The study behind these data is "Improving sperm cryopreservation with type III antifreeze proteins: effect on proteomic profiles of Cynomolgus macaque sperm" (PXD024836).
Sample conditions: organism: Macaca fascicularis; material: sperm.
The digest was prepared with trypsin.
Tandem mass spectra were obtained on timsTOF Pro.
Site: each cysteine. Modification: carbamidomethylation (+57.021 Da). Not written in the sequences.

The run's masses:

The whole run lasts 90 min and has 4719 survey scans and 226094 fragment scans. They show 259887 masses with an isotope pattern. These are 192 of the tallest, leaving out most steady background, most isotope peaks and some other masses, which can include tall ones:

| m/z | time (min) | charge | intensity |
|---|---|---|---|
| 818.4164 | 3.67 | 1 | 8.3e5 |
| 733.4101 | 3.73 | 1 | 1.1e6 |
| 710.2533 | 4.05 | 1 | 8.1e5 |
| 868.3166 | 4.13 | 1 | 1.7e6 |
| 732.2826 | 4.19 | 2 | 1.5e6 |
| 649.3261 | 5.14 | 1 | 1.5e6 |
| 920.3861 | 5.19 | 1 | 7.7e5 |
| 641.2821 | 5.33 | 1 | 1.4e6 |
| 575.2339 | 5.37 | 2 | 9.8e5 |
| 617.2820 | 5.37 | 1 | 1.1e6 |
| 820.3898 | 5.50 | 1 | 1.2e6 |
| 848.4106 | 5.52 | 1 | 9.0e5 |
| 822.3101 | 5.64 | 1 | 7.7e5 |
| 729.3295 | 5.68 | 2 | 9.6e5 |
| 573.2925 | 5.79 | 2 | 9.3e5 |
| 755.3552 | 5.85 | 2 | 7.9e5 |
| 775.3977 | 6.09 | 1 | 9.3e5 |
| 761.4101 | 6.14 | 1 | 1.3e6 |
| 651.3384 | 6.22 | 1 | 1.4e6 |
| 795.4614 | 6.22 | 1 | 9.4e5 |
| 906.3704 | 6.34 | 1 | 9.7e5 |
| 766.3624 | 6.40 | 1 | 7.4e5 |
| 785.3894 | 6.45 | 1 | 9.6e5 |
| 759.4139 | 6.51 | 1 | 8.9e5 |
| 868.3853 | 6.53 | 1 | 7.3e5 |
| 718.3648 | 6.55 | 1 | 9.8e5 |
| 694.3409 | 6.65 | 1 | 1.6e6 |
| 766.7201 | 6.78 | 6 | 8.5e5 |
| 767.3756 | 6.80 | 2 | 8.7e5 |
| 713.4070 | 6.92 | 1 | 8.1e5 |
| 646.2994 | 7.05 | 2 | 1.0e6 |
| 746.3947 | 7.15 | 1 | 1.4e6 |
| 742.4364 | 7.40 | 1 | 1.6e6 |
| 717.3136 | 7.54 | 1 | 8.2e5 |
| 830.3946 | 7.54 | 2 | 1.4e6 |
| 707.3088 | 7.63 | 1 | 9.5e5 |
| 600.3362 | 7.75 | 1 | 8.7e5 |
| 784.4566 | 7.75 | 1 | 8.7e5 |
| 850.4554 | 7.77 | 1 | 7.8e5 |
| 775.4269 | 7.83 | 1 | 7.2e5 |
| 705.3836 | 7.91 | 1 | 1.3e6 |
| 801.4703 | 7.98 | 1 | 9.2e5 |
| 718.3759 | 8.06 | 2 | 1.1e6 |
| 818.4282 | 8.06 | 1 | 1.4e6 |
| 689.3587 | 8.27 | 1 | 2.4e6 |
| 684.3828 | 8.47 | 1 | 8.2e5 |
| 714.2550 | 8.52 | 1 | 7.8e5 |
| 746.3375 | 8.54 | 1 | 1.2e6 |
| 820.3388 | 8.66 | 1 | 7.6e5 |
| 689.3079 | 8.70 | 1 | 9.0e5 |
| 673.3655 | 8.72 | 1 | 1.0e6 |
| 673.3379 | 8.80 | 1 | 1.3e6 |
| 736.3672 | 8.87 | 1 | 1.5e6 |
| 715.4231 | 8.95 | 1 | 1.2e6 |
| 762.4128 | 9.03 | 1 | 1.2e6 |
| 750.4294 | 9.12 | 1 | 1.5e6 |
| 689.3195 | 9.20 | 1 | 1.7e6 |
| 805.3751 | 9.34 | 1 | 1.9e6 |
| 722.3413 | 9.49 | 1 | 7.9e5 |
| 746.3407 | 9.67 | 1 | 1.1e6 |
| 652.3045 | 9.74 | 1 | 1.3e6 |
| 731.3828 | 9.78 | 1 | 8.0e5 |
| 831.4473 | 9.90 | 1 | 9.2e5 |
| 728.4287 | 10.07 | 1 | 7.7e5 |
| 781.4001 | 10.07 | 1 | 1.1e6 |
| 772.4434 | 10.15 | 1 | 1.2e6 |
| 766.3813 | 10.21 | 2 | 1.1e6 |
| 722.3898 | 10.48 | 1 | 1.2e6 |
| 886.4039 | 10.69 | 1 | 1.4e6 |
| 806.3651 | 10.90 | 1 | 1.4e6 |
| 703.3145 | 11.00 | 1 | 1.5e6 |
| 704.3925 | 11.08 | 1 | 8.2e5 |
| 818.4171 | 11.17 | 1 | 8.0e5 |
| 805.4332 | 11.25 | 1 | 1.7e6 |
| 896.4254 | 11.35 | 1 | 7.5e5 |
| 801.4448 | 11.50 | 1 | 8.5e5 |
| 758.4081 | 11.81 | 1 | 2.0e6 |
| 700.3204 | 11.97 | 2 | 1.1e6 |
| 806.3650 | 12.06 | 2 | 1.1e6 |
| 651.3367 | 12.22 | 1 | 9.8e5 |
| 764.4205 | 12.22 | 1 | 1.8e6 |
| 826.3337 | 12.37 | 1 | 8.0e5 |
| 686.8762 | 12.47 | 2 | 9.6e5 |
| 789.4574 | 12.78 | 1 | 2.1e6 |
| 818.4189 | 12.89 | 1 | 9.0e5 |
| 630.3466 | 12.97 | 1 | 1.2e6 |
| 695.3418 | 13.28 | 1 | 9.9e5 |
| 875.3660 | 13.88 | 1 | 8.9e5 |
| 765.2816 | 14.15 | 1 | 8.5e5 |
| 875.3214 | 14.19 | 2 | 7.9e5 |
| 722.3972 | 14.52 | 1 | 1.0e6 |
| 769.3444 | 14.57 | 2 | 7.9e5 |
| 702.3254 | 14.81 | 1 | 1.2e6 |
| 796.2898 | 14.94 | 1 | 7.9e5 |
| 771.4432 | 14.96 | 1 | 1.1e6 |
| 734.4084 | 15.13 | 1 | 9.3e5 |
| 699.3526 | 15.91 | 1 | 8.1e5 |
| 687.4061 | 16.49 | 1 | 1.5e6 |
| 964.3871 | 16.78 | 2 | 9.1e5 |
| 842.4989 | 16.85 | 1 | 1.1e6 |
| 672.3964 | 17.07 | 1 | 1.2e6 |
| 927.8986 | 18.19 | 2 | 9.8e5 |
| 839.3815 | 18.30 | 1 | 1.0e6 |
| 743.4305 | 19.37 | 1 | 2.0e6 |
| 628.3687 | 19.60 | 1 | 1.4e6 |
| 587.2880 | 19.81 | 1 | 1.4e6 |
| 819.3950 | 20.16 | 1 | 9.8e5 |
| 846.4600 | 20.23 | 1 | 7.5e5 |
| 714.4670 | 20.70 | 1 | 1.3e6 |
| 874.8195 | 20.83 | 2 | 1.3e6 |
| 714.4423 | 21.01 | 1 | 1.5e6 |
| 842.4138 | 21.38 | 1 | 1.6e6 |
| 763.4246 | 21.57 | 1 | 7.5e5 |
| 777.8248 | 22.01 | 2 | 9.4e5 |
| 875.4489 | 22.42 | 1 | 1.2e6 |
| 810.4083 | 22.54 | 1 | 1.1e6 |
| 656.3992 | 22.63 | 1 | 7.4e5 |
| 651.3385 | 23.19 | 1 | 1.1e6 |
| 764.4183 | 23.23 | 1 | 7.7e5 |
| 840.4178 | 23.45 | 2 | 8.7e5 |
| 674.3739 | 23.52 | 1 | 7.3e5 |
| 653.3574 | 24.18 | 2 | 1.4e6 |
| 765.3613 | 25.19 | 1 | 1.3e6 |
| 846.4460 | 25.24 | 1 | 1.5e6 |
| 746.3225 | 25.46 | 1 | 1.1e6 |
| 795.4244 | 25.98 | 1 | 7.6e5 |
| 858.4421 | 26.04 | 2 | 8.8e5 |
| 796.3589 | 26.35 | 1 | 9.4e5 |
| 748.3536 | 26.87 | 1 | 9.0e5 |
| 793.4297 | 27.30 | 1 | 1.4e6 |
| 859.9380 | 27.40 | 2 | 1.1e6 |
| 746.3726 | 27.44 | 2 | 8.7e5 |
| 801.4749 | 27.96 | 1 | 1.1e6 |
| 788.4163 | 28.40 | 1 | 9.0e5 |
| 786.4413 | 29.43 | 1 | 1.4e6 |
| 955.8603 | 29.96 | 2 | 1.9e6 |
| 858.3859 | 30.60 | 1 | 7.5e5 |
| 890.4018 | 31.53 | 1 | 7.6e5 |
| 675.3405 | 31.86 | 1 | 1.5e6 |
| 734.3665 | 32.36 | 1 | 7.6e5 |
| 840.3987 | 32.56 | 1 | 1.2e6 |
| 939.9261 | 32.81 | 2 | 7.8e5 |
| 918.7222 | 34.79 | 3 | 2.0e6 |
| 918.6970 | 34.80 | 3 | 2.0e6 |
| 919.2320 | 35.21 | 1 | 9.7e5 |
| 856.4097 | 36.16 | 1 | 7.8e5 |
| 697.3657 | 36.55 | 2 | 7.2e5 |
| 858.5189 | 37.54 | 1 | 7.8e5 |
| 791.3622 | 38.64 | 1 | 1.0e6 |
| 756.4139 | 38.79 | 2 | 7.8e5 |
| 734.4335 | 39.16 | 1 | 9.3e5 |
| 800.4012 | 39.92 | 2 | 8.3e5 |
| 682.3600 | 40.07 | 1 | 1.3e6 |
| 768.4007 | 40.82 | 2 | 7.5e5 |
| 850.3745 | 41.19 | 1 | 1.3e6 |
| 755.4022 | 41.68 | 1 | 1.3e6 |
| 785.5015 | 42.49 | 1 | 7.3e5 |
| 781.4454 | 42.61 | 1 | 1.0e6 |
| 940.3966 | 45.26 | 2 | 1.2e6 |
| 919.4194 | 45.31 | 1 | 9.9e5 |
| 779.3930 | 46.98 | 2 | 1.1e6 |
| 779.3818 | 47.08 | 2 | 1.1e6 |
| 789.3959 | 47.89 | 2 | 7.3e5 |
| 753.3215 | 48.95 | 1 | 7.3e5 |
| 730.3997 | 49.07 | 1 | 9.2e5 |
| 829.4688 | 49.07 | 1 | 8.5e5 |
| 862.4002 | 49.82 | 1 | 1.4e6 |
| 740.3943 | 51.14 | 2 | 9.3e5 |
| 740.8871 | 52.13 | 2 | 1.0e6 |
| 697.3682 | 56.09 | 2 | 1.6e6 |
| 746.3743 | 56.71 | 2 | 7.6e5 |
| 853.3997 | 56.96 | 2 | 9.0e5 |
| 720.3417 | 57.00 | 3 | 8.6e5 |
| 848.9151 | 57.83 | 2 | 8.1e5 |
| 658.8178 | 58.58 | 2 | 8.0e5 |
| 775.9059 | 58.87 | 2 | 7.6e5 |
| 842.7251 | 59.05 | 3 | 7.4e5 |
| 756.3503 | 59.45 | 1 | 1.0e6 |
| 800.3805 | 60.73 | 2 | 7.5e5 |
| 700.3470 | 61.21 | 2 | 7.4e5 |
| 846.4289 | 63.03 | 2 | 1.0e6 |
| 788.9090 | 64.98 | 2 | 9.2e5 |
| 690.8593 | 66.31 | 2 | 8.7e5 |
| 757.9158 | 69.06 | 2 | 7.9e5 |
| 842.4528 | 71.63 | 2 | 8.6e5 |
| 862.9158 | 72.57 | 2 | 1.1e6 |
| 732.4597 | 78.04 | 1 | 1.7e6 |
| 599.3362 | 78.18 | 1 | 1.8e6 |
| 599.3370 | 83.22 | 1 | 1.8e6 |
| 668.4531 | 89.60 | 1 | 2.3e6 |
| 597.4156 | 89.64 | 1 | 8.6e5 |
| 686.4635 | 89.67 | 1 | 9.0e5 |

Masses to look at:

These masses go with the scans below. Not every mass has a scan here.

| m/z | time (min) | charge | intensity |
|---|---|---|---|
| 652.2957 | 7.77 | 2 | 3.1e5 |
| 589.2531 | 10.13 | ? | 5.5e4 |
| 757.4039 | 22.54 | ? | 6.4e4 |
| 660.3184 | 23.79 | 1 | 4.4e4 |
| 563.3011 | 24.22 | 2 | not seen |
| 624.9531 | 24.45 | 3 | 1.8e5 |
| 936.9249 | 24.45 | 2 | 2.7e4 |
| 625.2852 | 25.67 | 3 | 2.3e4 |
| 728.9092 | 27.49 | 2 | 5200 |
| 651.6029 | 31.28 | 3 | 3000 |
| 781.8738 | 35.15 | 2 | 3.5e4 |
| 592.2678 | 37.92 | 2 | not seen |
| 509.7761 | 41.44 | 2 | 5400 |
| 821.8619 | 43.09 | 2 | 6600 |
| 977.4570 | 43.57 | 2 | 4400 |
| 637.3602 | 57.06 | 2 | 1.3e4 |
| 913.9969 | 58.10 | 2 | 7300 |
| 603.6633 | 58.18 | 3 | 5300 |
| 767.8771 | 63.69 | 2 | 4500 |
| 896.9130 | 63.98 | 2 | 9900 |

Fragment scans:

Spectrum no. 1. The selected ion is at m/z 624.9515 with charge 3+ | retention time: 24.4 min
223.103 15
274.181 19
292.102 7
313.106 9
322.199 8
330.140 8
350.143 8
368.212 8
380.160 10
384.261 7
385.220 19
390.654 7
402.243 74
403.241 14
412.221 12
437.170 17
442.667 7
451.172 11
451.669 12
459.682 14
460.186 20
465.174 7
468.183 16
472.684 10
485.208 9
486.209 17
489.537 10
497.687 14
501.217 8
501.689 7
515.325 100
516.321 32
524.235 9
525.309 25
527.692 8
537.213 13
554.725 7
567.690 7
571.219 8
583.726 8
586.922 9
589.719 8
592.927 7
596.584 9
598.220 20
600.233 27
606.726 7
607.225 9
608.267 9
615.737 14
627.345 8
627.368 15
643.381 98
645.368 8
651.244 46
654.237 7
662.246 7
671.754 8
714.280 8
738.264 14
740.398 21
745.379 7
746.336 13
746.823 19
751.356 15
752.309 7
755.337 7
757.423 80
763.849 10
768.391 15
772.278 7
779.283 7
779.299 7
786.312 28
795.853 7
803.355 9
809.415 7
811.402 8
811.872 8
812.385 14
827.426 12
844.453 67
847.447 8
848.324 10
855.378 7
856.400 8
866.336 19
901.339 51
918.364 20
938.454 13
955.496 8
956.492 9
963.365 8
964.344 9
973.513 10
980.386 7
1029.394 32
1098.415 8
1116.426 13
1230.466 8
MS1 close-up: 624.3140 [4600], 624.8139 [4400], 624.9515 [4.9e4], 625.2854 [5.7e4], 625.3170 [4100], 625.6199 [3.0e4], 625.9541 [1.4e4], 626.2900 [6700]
Top candidate: YSPHDWDQSNQLQVR
Assignment confidence: 99%
Explained peaks: 515.325 is y4; 643.381 is y5; 757.423 is y6; 402.243 is y3; 844.453 is y7; 901.339 is b7; 651.244 is int(PHDWD); 1029.394 is b8; 786.312 is b6; 600.233 is b5; 740.398 is y6-NH3; 274.181 is y2; 437.170 is int(SPHD); 223.103 is a2; 615.737 is b10++; 1116.426 is b9; 827.426 is y7-NH3; 451.172 is b7++; 607.225 is b10-NH3++; 485.208 is b4; 1230.466 is b10; 1098.415 is b9-H2O; 350.143 is int(PHD); 811.872 is y13++; 330.140 is b3-H2O; 779.299 is int(PHDWDQ); 606.726 is b10-H2O++

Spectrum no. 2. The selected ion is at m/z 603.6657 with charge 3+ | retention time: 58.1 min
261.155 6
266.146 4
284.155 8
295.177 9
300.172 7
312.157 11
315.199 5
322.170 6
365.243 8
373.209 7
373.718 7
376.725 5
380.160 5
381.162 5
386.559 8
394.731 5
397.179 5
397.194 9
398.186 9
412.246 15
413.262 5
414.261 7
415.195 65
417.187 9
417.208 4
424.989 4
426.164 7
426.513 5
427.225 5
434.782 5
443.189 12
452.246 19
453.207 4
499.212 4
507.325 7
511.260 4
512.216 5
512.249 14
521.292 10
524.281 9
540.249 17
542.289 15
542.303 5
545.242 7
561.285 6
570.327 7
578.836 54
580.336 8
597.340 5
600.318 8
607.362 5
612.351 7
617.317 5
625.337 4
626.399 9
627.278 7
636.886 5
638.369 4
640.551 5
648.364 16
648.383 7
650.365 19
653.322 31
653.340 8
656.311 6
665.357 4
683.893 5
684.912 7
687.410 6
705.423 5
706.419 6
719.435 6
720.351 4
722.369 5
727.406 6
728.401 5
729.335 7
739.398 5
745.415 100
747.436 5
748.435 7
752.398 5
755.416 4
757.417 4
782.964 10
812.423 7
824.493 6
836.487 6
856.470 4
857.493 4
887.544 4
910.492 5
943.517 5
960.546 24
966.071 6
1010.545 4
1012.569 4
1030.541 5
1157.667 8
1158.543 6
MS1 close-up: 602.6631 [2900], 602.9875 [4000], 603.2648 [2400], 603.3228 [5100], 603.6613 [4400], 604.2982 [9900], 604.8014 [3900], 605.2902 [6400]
Top candidate: DMT(-h2o)IPIPVSKPPVFTGK
Assignment confidence: 25%
Other possibilities: D(-h2o)MTIPIPVSKPPVFTGK 15%; something else 60%
Too few site-determining ions to place the modification firmly.
Explained peaks (top candidate): 745.415 is y7; 415.195 is a4; 578.836 is y11++; 960.546 is y9; 452.246 is y4; 540.249 is b5; 648.364 is y6; 542.289 is int(PPVFT); 512.249 is a5; 443.189 is b4; 524.281 is b10-NH3++; 653.340 is b6; 373.209 is y7++; 570.327 is y11-NH3++; 727.406 is y7-H2O; 683.893 is y13++; 943.517 is y9-NH3; 728.401 is y7-NH3; 315.199 is int(VSK); 856.470 is y8-NH3

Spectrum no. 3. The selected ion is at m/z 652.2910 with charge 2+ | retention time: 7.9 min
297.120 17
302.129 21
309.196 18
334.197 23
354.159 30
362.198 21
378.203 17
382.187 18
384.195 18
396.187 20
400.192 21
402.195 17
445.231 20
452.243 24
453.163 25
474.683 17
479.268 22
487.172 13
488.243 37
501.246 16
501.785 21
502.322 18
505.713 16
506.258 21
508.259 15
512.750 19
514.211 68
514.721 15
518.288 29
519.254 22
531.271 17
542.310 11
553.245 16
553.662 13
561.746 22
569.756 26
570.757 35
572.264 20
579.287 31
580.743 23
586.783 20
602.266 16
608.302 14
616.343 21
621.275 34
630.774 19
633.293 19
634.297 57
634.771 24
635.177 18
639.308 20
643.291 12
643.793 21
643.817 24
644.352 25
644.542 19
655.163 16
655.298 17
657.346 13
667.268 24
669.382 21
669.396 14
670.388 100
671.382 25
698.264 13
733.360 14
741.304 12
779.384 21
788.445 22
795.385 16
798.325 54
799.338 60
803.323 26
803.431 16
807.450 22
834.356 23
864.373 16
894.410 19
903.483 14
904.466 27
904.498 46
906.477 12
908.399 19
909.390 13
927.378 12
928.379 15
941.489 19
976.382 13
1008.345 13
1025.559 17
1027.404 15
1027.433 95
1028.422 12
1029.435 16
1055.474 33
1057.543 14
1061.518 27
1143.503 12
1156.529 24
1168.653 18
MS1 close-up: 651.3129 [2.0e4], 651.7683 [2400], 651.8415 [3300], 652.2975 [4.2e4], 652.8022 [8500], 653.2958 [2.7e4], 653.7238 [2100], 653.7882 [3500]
Top candidate: YLTQCHYYR
Assignment confidence: 95%
Explained peaks: 1027.433 is y7; 798.325 is y5; 488.243 is b4-H2O; 570.757 is y8++; 621.275 is y4-NH3; 643.793 is precursor-NH3++; 506.258 is b4; 378.203 is b3; 501.246 is y3; 505.713 is y7-NH3++; 643.291 is precursor-H2O++

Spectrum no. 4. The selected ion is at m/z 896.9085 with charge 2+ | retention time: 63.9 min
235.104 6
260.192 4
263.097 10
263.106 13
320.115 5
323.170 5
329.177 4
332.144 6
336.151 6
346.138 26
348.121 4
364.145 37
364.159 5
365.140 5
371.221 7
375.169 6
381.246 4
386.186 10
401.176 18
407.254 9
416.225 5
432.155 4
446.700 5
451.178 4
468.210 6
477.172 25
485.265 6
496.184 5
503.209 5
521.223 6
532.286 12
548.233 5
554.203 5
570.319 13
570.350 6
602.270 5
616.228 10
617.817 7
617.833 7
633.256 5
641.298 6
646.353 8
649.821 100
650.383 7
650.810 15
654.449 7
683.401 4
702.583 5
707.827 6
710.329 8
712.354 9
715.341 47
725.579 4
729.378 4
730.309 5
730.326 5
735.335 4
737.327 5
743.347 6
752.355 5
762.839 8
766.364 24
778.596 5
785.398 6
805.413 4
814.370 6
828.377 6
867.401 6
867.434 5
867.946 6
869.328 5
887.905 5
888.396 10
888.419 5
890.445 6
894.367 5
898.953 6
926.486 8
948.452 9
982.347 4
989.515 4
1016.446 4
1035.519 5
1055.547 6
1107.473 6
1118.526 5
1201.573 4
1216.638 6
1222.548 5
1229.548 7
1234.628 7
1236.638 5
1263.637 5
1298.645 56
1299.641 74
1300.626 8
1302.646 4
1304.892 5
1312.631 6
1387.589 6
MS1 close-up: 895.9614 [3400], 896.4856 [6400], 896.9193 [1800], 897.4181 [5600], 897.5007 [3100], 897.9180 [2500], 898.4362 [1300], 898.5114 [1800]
Top candidate: DFTMPM(ox)QDQLYFIK
Assignment confidence: 99%
Explained peaks: 649.821 is y10++; 1299.641 is y10 isotope; 1298.645 is y10; 715.341 is y11++; 364.145 is b3; 346.138 is b3-H2O; 477.172 is b4-H2O; 570.319 is y4; 888.396 is precursor-NH3++; 616.228 is int(PM(ox)QDQ); 263.097 is b2; 407.254 is y3; 926.486 is y7; 617.817 is y10-CH4SO++; 1234.628 is y10-CH4SO; 235.104 is a2; 336.151 is a3; 641.298 is y10-NH3++; 887.905 is precursor-H2O++; 982.347 is b8; 1201.573 is y9; 683.401 is y5; 260.192 is y2

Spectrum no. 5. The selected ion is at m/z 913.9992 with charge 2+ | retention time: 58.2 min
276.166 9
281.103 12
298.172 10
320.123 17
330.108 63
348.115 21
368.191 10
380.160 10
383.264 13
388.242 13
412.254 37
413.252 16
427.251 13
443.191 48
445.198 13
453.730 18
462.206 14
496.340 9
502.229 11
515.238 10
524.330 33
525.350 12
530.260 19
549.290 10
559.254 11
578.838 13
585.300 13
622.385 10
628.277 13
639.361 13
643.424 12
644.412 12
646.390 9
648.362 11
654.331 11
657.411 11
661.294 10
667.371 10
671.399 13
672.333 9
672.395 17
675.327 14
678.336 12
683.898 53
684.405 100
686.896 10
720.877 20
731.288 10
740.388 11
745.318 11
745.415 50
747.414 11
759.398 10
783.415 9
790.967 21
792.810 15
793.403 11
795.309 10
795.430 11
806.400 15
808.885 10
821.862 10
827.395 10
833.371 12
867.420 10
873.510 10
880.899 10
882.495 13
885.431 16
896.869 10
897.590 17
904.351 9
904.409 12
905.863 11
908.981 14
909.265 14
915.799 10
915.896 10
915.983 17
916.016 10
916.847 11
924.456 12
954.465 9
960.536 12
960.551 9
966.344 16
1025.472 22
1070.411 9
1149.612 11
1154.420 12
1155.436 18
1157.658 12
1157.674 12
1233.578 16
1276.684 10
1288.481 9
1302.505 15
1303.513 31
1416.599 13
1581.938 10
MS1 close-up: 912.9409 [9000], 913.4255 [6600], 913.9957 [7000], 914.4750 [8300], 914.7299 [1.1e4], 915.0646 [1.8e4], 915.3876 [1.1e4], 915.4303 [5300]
Top candidate: DMTIPIPVSKPPVFTGK
Assignment confidence: 99%
Explained peaks: 330.108 is b3-H2O; 683.898 is y13++; 745.415 is y7; 443.191 is b4-H2O; 790.967 is y15++; 348.115 is b3; 320.123 is a3; 578.838 is y11++; 648.362 is y6; 873.510 is y8; 1276.684 is b12; 960.551 is y9

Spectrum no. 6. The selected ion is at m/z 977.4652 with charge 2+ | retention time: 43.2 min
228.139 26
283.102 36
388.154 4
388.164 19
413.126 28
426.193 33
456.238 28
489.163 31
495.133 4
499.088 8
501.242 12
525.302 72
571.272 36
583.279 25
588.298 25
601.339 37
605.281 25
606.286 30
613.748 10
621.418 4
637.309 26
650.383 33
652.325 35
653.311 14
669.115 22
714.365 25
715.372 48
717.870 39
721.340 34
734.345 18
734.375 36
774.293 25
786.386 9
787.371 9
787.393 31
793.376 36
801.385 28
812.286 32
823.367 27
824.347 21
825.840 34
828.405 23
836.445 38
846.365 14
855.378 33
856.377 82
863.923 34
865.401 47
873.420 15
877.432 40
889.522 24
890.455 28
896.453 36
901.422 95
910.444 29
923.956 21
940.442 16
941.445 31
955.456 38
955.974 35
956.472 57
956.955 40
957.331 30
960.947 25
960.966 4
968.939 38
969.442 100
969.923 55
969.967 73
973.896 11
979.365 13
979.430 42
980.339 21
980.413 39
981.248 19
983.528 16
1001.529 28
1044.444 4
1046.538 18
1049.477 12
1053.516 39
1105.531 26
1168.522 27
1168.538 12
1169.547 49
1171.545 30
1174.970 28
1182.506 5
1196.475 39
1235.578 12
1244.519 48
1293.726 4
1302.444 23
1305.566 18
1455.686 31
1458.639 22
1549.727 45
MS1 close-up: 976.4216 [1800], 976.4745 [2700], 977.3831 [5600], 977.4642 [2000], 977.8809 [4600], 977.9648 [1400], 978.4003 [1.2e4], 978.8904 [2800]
Top candidate: NLCLNK(carb)DISTFSQDQK
Assignment confidence: 40%
Other possibilities: something else 60%
Explained peaks: 901.422 is b7; 1549.727 is y13-NH3; 1053.516 is y9; 968.939 is precursor-NH3++; 863.923 is y14++; 855.378 is y14-NH3++; 605.281 is y5; 388.164 is b3; 734.345 is y6-H2O; 940.442 is y8; 873.420 is a7; 1168.538 is y10; 501.242 is b4; 786.386 is b6

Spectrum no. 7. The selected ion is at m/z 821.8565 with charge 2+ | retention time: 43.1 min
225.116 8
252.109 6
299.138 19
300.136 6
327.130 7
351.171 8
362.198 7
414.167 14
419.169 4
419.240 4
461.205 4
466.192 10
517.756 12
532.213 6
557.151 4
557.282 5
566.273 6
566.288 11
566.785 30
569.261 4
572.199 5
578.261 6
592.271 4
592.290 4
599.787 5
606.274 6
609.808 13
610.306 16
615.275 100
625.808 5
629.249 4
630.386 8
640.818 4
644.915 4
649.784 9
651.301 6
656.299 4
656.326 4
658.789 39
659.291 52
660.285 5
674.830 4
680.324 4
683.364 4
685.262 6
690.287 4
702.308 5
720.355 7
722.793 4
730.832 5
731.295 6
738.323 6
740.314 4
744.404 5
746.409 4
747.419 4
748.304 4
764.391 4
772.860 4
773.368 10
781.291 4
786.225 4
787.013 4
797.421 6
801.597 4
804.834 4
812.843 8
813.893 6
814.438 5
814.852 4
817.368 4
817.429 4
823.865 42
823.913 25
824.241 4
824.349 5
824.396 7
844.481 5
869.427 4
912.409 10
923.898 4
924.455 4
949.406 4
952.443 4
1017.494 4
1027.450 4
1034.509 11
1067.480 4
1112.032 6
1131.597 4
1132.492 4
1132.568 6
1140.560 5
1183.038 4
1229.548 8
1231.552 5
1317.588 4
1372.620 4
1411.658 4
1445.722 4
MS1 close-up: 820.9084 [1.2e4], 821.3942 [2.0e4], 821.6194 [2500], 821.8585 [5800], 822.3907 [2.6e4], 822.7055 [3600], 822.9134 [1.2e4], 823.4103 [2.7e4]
Top candidate: YYSPGYS(ph)DTLLQR
Assignment confidence: 50%
Other possibilities: something else 50%
Explained peaks: 615.275 is y10++; 659.291 is y11++ isotope; 658.789 is y11++; 299.138 is a2; 610.306 is y11-H3PO4++ isotope; 414.167 is b3; 609.808 is y11-H3PO4++; 517.756 is y9-H3PO4++; 566.288 is y10-H3PO4++; 1034.509 is y9-H3PO4; 912.409 is y7; 649.784 is y11-H2O++; 1229.548 is y10; 812.843 is precursor-H2O++; 630.386 is y5; 327.130 is b2; 606.274 is y10-H2O++; 731.295 is b6; 814.438 is y7-H3PO4; 1132.492 is y9; 772.860 is precursor-H3PO4++; 740.314 is y12++

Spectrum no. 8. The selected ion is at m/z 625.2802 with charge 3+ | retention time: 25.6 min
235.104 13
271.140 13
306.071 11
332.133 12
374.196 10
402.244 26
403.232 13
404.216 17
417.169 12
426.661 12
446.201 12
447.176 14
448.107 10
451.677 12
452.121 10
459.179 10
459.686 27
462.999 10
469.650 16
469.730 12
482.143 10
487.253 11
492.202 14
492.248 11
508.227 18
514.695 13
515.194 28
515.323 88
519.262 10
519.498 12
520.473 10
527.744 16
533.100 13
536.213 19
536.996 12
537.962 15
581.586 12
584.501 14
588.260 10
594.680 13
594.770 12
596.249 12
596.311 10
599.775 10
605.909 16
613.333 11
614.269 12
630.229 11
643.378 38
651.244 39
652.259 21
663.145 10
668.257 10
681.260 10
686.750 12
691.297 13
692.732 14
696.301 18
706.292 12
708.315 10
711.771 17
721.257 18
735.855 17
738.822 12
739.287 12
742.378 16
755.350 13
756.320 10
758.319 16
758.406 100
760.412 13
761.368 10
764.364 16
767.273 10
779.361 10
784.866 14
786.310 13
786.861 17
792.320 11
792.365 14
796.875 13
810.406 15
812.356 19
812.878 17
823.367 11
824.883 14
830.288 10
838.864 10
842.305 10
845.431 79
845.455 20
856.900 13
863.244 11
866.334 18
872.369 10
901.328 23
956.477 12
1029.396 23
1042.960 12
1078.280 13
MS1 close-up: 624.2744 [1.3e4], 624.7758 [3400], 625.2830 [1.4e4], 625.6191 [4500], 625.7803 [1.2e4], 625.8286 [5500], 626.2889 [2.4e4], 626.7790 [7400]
Against scan 1, this peptide measures about 0.99 Da heavier. The peaks in common include that scan's b6, b7, b8, y3, y4 and y5. Moved by the same mass, divided by the ion's charge: that scan's y6 to 758.406, y7 to 845.431, y13++ to 812.356.
Top candidate: YSPHDWDQSN(deam)QLQVR
Assignment confidence: 98%
Explained peaks: 758.406 is y6; 515.323 is y4; 845.431 is y7; 651.244 is int(PHDWD); 643.378 is y5; 515.194 is b8++; 402.244 is y3; 901.328 is b7; 1029.396 is b8; 812.356 is y13++; 758.319 is a6; 786.310 is b6; 956.477 is y8-NH3; 487.253 is y8++; 792.320 is b13-NH3++; 459.179 is int(QSN(deam)Q)

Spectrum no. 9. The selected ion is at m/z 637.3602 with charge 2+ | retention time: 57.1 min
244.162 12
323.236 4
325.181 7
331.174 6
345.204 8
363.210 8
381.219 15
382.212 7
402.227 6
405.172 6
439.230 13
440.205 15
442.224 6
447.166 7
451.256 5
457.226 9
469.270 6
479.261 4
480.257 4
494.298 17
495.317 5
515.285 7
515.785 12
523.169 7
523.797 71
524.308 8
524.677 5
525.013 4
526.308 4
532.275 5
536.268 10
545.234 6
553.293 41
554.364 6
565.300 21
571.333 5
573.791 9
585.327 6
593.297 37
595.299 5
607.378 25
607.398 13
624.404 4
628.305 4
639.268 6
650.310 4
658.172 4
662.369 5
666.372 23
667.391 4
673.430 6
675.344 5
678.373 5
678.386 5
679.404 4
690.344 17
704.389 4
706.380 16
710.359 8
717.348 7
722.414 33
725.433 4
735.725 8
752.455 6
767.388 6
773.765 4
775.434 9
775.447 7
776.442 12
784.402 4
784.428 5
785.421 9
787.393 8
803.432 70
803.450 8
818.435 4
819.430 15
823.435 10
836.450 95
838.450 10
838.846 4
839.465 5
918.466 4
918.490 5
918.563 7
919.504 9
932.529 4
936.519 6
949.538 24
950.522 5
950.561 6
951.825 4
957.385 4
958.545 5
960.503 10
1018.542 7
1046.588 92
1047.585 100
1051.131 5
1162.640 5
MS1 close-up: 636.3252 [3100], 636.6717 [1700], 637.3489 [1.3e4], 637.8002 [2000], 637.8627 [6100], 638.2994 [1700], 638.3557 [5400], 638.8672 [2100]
Top candidate: NIPINDIIHPK
Assignment confidence: 99%
Explained peaks: 1047.585 is y9 isotope; 836.450 is y7; 1046.588 is y9; 523.797 is y9++; 553.293 is int(PINDI); 722.414 is y6; 949.538 is y8; 666.372 is int(PINDII); 494.298 is y4; 381.219 is y3; 819.430 is y7-NH3; 440.205 is int(PIND); 607.398 is y5; 244.162 is y2; 515.785 is b9++; 363.210 is y3-H2O; 515.285 is y9-NH3++; 325.181 is b3; 571.333 is y10-H2O++; 818.435 is y7-H2O; 650.310 is b6-NH3; 932.529 is y8-NH3; 704.389 is y6-H2O

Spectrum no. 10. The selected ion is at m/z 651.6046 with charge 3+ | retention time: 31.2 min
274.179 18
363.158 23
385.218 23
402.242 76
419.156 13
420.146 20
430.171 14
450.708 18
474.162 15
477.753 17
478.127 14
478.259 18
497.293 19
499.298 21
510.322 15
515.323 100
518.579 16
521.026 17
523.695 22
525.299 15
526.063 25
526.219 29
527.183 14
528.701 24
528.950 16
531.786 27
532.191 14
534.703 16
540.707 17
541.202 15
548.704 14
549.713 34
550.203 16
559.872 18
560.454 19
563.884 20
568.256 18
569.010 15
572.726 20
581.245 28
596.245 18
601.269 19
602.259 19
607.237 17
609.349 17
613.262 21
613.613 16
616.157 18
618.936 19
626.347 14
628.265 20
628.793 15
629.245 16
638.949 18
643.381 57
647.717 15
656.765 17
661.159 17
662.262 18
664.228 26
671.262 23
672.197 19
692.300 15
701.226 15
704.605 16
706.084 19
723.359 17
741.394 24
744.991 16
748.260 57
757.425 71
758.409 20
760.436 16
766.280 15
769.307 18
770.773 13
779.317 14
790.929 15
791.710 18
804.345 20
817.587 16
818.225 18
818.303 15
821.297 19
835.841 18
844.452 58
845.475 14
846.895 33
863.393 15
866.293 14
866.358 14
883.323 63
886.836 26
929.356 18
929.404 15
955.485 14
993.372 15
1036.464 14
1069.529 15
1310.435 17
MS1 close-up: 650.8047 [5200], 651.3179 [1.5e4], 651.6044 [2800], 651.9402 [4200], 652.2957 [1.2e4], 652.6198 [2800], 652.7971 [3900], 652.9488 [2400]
Compared with scan 1, the neutral mass is about 79.96 Da heavier. The peaks in common include that scan's y3, y4, y5, y6 and y7. Moved by the same mass: scan 1's b10 to 1310.435.
Top candidate: YS(ph)PHDWDQSNQLQVR
Assignment confidence: 90%
Explained peaks: 515.323 is y4; 402.242 is y3; 757.425 is y6; 883.323 is b7-H3PO4; 844.452 is y7; 643.381 is y5; 549.713 is b9-H3PO4++; 385.218 is y3-NH3; 478.259 is y8-H2O++ isotope; 1310.435 is b10; 477.753 is y8-H2O++; 628.793 is y10-NH3++; 1069.529 is y9-H2O; 430.171 is int(WDQ); 955.485 is y8-NH3

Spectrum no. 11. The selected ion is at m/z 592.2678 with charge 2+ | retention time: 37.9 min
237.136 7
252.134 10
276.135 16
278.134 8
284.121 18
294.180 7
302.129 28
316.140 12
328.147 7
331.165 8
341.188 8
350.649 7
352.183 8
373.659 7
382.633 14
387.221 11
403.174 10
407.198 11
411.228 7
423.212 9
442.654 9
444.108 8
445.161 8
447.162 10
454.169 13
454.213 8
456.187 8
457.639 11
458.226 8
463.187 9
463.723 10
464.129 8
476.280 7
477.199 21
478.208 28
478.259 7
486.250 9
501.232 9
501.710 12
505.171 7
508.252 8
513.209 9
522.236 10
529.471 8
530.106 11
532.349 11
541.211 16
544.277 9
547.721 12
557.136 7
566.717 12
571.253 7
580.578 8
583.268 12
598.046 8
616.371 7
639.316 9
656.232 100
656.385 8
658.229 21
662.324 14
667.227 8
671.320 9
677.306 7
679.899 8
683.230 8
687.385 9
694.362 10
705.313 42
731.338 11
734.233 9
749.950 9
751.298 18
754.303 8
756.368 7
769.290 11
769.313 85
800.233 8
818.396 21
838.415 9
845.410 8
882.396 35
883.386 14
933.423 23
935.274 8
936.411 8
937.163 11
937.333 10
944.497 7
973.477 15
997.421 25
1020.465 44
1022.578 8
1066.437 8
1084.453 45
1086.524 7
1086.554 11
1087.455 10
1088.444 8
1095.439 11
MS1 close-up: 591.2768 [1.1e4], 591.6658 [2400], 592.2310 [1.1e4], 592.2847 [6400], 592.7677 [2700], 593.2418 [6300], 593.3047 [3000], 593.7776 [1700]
Top candidate: VSDLIDSCM(ox)K
Assignment confidence: 99%
Explained peaks: 656.232 is y5; 769.313 is y6; 1084.453 is y9; 705.313 is y6-CH4SO; 882.396 is y7; 302.129 is b3; 997.421 is y8; 933.423 is y8-CH4SO; 818.396 is y7-CH4SO; 751.298 is y6-H2O; 284.121 is b3-H2O; 276.135 is y2-H2O; 454.169 is y3; 1066.437 is y9-H2O

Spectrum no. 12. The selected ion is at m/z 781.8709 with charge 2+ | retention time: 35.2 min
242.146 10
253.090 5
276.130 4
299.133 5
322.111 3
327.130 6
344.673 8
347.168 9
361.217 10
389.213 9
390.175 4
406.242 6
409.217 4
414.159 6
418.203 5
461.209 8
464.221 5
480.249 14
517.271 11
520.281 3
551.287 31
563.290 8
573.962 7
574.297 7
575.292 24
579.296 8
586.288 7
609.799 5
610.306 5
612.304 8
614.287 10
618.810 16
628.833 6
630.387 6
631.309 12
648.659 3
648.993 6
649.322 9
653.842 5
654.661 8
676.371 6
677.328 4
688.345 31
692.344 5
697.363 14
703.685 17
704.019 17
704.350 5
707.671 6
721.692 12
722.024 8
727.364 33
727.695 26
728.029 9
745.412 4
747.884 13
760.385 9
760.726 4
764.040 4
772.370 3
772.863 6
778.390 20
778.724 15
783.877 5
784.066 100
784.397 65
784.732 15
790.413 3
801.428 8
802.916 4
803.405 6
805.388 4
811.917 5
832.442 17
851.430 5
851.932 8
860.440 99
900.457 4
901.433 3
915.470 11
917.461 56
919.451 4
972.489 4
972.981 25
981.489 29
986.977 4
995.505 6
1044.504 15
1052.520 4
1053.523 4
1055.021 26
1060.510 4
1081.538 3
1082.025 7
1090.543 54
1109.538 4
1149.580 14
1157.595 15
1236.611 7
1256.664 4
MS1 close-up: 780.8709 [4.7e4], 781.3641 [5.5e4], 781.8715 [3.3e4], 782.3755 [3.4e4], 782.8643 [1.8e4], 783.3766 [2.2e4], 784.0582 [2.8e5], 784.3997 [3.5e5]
Top candidate: YYSPGYSDTLLQR
Assignment confidence: 90%
Explained peaks: 575.292 is y10++; 832.442 is y7; 618.810 is y11++; 1149.580 is y10; 1236.611 is y11; 327.130 is b2; 414.159 is b3; 995.505 is y8; 630.387 is y5; 772.863 is precursor-H2O++; 299.133 is a2; 610.306 is y11-H2O++ isotope; 609.799 is y11-H2O++; 1053.523 is y9 isotope; 1052.520 is y9; 745.412 is y6

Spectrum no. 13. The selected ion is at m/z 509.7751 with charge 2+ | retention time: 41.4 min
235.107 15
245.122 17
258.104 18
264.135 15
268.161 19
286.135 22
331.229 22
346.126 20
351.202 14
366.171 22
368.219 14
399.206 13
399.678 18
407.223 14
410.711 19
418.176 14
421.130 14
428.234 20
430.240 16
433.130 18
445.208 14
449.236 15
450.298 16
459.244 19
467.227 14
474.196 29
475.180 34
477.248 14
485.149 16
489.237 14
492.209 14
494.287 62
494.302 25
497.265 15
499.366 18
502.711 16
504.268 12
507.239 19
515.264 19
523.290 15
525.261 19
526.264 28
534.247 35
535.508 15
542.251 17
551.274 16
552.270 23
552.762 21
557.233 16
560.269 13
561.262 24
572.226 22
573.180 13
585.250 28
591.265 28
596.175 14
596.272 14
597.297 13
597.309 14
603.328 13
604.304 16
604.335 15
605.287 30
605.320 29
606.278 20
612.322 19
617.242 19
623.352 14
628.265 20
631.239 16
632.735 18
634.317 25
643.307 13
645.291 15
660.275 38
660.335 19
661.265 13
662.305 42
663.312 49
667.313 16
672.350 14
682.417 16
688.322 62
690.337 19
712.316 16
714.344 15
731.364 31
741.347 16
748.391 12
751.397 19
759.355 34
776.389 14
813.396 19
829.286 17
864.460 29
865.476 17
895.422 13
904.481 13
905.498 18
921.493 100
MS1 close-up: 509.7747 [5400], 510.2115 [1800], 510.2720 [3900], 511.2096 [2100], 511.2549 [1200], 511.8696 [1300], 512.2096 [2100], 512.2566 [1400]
Top candidate: PGLEQYAIK
Assignment confidence: 95%
Explained peaks: 921.493 is y8; 688.322 is b6; 759.355 is b7; 731.364 is a7; 864.460 is y7; 605.320 is y5-NH3; 494.302 is y4; 331.229 is y3; 268.161 is b3; 525.261 is b5; 751.397 is y6; 741.347 is b7-H2O; 497.265 is a5; 904.481 is y8-NH3

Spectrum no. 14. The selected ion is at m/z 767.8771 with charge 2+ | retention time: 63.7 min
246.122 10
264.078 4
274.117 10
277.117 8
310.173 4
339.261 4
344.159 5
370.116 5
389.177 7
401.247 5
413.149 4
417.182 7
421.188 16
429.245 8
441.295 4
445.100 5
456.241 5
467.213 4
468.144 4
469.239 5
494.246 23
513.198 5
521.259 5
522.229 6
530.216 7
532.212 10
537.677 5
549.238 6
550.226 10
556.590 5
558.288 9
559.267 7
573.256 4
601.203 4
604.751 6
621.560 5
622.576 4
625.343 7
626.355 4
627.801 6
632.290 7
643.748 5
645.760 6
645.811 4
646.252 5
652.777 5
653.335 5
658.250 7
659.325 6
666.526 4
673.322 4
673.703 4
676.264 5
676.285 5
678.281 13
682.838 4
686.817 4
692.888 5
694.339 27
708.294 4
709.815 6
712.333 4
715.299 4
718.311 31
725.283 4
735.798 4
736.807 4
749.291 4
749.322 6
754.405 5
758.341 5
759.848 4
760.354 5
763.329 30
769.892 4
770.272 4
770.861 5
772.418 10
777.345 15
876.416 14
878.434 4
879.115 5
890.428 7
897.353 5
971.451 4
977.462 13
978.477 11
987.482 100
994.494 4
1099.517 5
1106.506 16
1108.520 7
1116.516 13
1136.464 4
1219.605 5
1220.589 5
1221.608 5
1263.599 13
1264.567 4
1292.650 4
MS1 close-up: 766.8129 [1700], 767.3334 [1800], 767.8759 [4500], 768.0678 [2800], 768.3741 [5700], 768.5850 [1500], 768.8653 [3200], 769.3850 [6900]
Top candidate: FPALETLMLDDNR
Assignment confidence: 99%
Explained peaks: 763.329 is y6; 694.339 is y12++; 1106.506 is y9; 876.416 is y7; 977.462 is y8; 772.418 is b7; 558.288 is b5; 429.245 is b4; 632.290 is y5; 659.325 is b6; 754.405 is b7-H2O; 1219.605 is y10; 645.811 is y11++
Looks chimeric with: SWFEPLVEDMQR (2+, m/z 768.85): 274.117 is b2; 549.238 is y4; 550.226 is b4; 678.281 is y5; 760.354 is b6; 777.345 is y6; 890.428 is y7; 987.482 is y8; 1263.599 is y10

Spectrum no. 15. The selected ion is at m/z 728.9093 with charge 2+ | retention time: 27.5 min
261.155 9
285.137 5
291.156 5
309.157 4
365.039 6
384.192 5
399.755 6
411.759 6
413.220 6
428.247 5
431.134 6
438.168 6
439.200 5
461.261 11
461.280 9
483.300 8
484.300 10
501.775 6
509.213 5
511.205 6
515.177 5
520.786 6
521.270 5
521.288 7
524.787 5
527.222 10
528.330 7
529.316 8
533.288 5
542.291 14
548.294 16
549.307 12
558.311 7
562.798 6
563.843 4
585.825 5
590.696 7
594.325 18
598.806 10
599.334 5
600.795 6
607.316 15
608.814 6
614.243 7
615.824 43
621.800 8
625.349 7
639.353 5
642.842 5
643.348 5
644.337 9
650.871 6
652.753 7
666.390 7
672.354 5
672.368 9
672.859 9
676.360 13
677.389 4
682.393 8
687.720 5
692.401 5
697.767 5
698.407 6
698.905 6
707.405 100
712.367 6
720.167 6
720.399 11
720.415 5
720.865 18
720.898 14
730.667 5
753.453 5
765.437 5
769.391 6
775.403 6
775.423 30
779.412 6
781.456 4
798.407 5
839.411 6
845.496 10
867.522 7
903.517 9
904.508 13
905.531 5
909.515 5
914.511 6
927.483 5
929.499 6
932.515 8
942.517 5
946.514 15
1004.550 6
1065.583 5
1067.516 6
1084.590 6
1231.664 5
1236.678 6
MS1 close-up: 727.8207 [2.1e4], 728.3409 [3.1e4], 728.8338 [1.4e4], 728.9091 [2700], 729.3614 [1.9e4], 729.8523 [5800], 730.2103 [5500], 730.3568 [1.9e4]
Top candidate: LIFHK(carb)VQSSLGGK
Assignment confidence: 90%
Explained peaks: 615.824 is y11++; 775.423 is y8; 548.294 is y6; 607.316 is y11-NH3++; 946.514 is y9; 720.898 is precursor-NH3++ isotope; 542.291 is b9++; 676.360 is y7; 461.261 is y5; 720.399 is precursor-NH3++; 261.155 is y3; 672.368 is y12++; 682.393 is b5; 929.499 is y9-NH3; 1236.678 is b11-NH3; 909.515 is b7; 533.288 is b9-H2O++; 1065.583 is b9-H2O; 781.456 is b6

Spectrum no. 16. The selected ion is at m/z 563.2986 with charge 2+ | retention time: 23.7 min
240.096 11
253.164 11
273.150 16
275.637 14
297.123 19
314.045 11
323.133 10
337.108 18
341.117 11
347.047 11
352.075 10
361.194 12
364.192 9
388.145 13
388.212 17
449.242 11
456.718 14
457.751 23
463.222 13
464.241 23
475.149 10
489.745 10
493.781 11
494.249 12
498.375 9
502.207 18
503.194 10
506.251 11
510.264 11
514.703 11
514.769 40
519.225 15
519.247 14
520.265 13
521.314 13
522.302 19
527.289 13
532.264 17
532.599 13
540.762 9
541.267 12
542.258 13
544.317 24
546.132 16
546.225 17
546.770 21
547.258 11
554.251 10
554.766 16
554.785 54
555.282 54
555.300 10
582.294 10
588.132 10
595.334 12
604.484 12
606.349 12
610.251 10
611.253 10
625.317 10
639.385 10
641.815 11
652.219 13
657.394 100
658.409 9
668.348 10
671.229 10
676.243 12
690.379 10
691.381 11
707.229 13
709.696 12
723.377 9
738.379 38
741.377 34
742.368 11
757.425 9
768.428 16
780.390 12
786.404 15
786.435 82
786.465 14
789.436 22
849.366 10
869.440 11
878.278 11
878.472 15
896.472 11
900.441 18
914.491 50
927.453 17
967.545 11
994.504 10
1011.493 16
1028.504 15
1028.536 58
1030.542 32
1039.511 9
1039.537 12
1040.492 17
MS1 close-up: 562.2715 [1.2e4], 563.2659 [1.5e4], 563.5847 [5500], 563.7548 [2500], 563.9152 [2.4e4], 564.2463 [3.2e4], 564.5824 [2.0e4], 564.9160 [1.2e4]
Top candidate: PNQELRPGSK
Assignment confidence: 99%
Explained peaks: 657.394 is y6; 786.435 is y7; 1028.536 is y9; 555.282 is precursor-NH3++ isotope; 554.785 is precursor-NH3++; 914.491 is y8; 514.769 is y9++; 738.379 is b6; 544.317 is y5; 457.751 is y8++; 388.212 is y4; 768.428 is y7-H2O; 273.150 is y3-H2O; 527.289 is y5-NH3; 896.472 is y8-H2O; 449.242 is y8-NH3++; 506.251 is y9-NH3++; 323.133 is b3-NH3; 639.385 is y6-H2O

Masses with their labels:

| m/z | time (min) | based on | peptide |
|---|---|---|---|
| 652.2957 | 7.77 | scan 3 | YLTQCHYYR |
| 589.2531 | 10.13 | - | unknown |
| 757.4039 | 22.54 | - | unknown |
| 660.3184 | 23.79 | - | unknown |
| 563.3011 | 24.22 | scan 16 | PNQELRPGSK |
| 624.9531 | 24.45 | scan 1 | YSPHDWDQSNQLQVR |
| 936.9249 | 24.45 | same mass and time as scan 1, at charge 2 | YSPHDWDQSNQLQVR |
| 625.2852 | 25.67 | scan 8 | YSPHDWDQSN(deam)QLQVR |
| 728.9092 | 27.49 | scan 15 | LIFHK(carb)VQSSLGGK |
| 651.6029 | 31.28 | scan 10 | YS(ph)PHDWDQSNQLQVR |
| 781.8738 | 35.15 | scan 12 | YYSPGYSDTLLQR |
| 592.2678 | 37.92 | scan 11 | VSDLIDSCM(ox)K |
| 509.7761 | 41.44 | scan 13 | PGLEQYAIK |
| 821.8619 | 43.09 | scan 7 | YYSPGYS(ph)DTLLQR (uncertain) |
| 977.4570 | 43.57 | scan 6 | NLCLNK(carb)DISTFSQDQK (only a guess) |
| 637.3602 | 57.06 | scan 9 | NIPINDIIHPK |
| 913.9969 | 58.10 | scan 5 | DMTIPIPVSKPPVFTGK |
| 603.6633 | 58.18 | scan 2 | DMT(-h2o)IPIPVSKPPVFTGK (only a guess) |
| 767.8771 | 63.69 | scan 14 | FPALETLMLDDNR |
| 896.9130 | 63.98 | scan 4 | DFTMPM(ox)QDQLYFIK |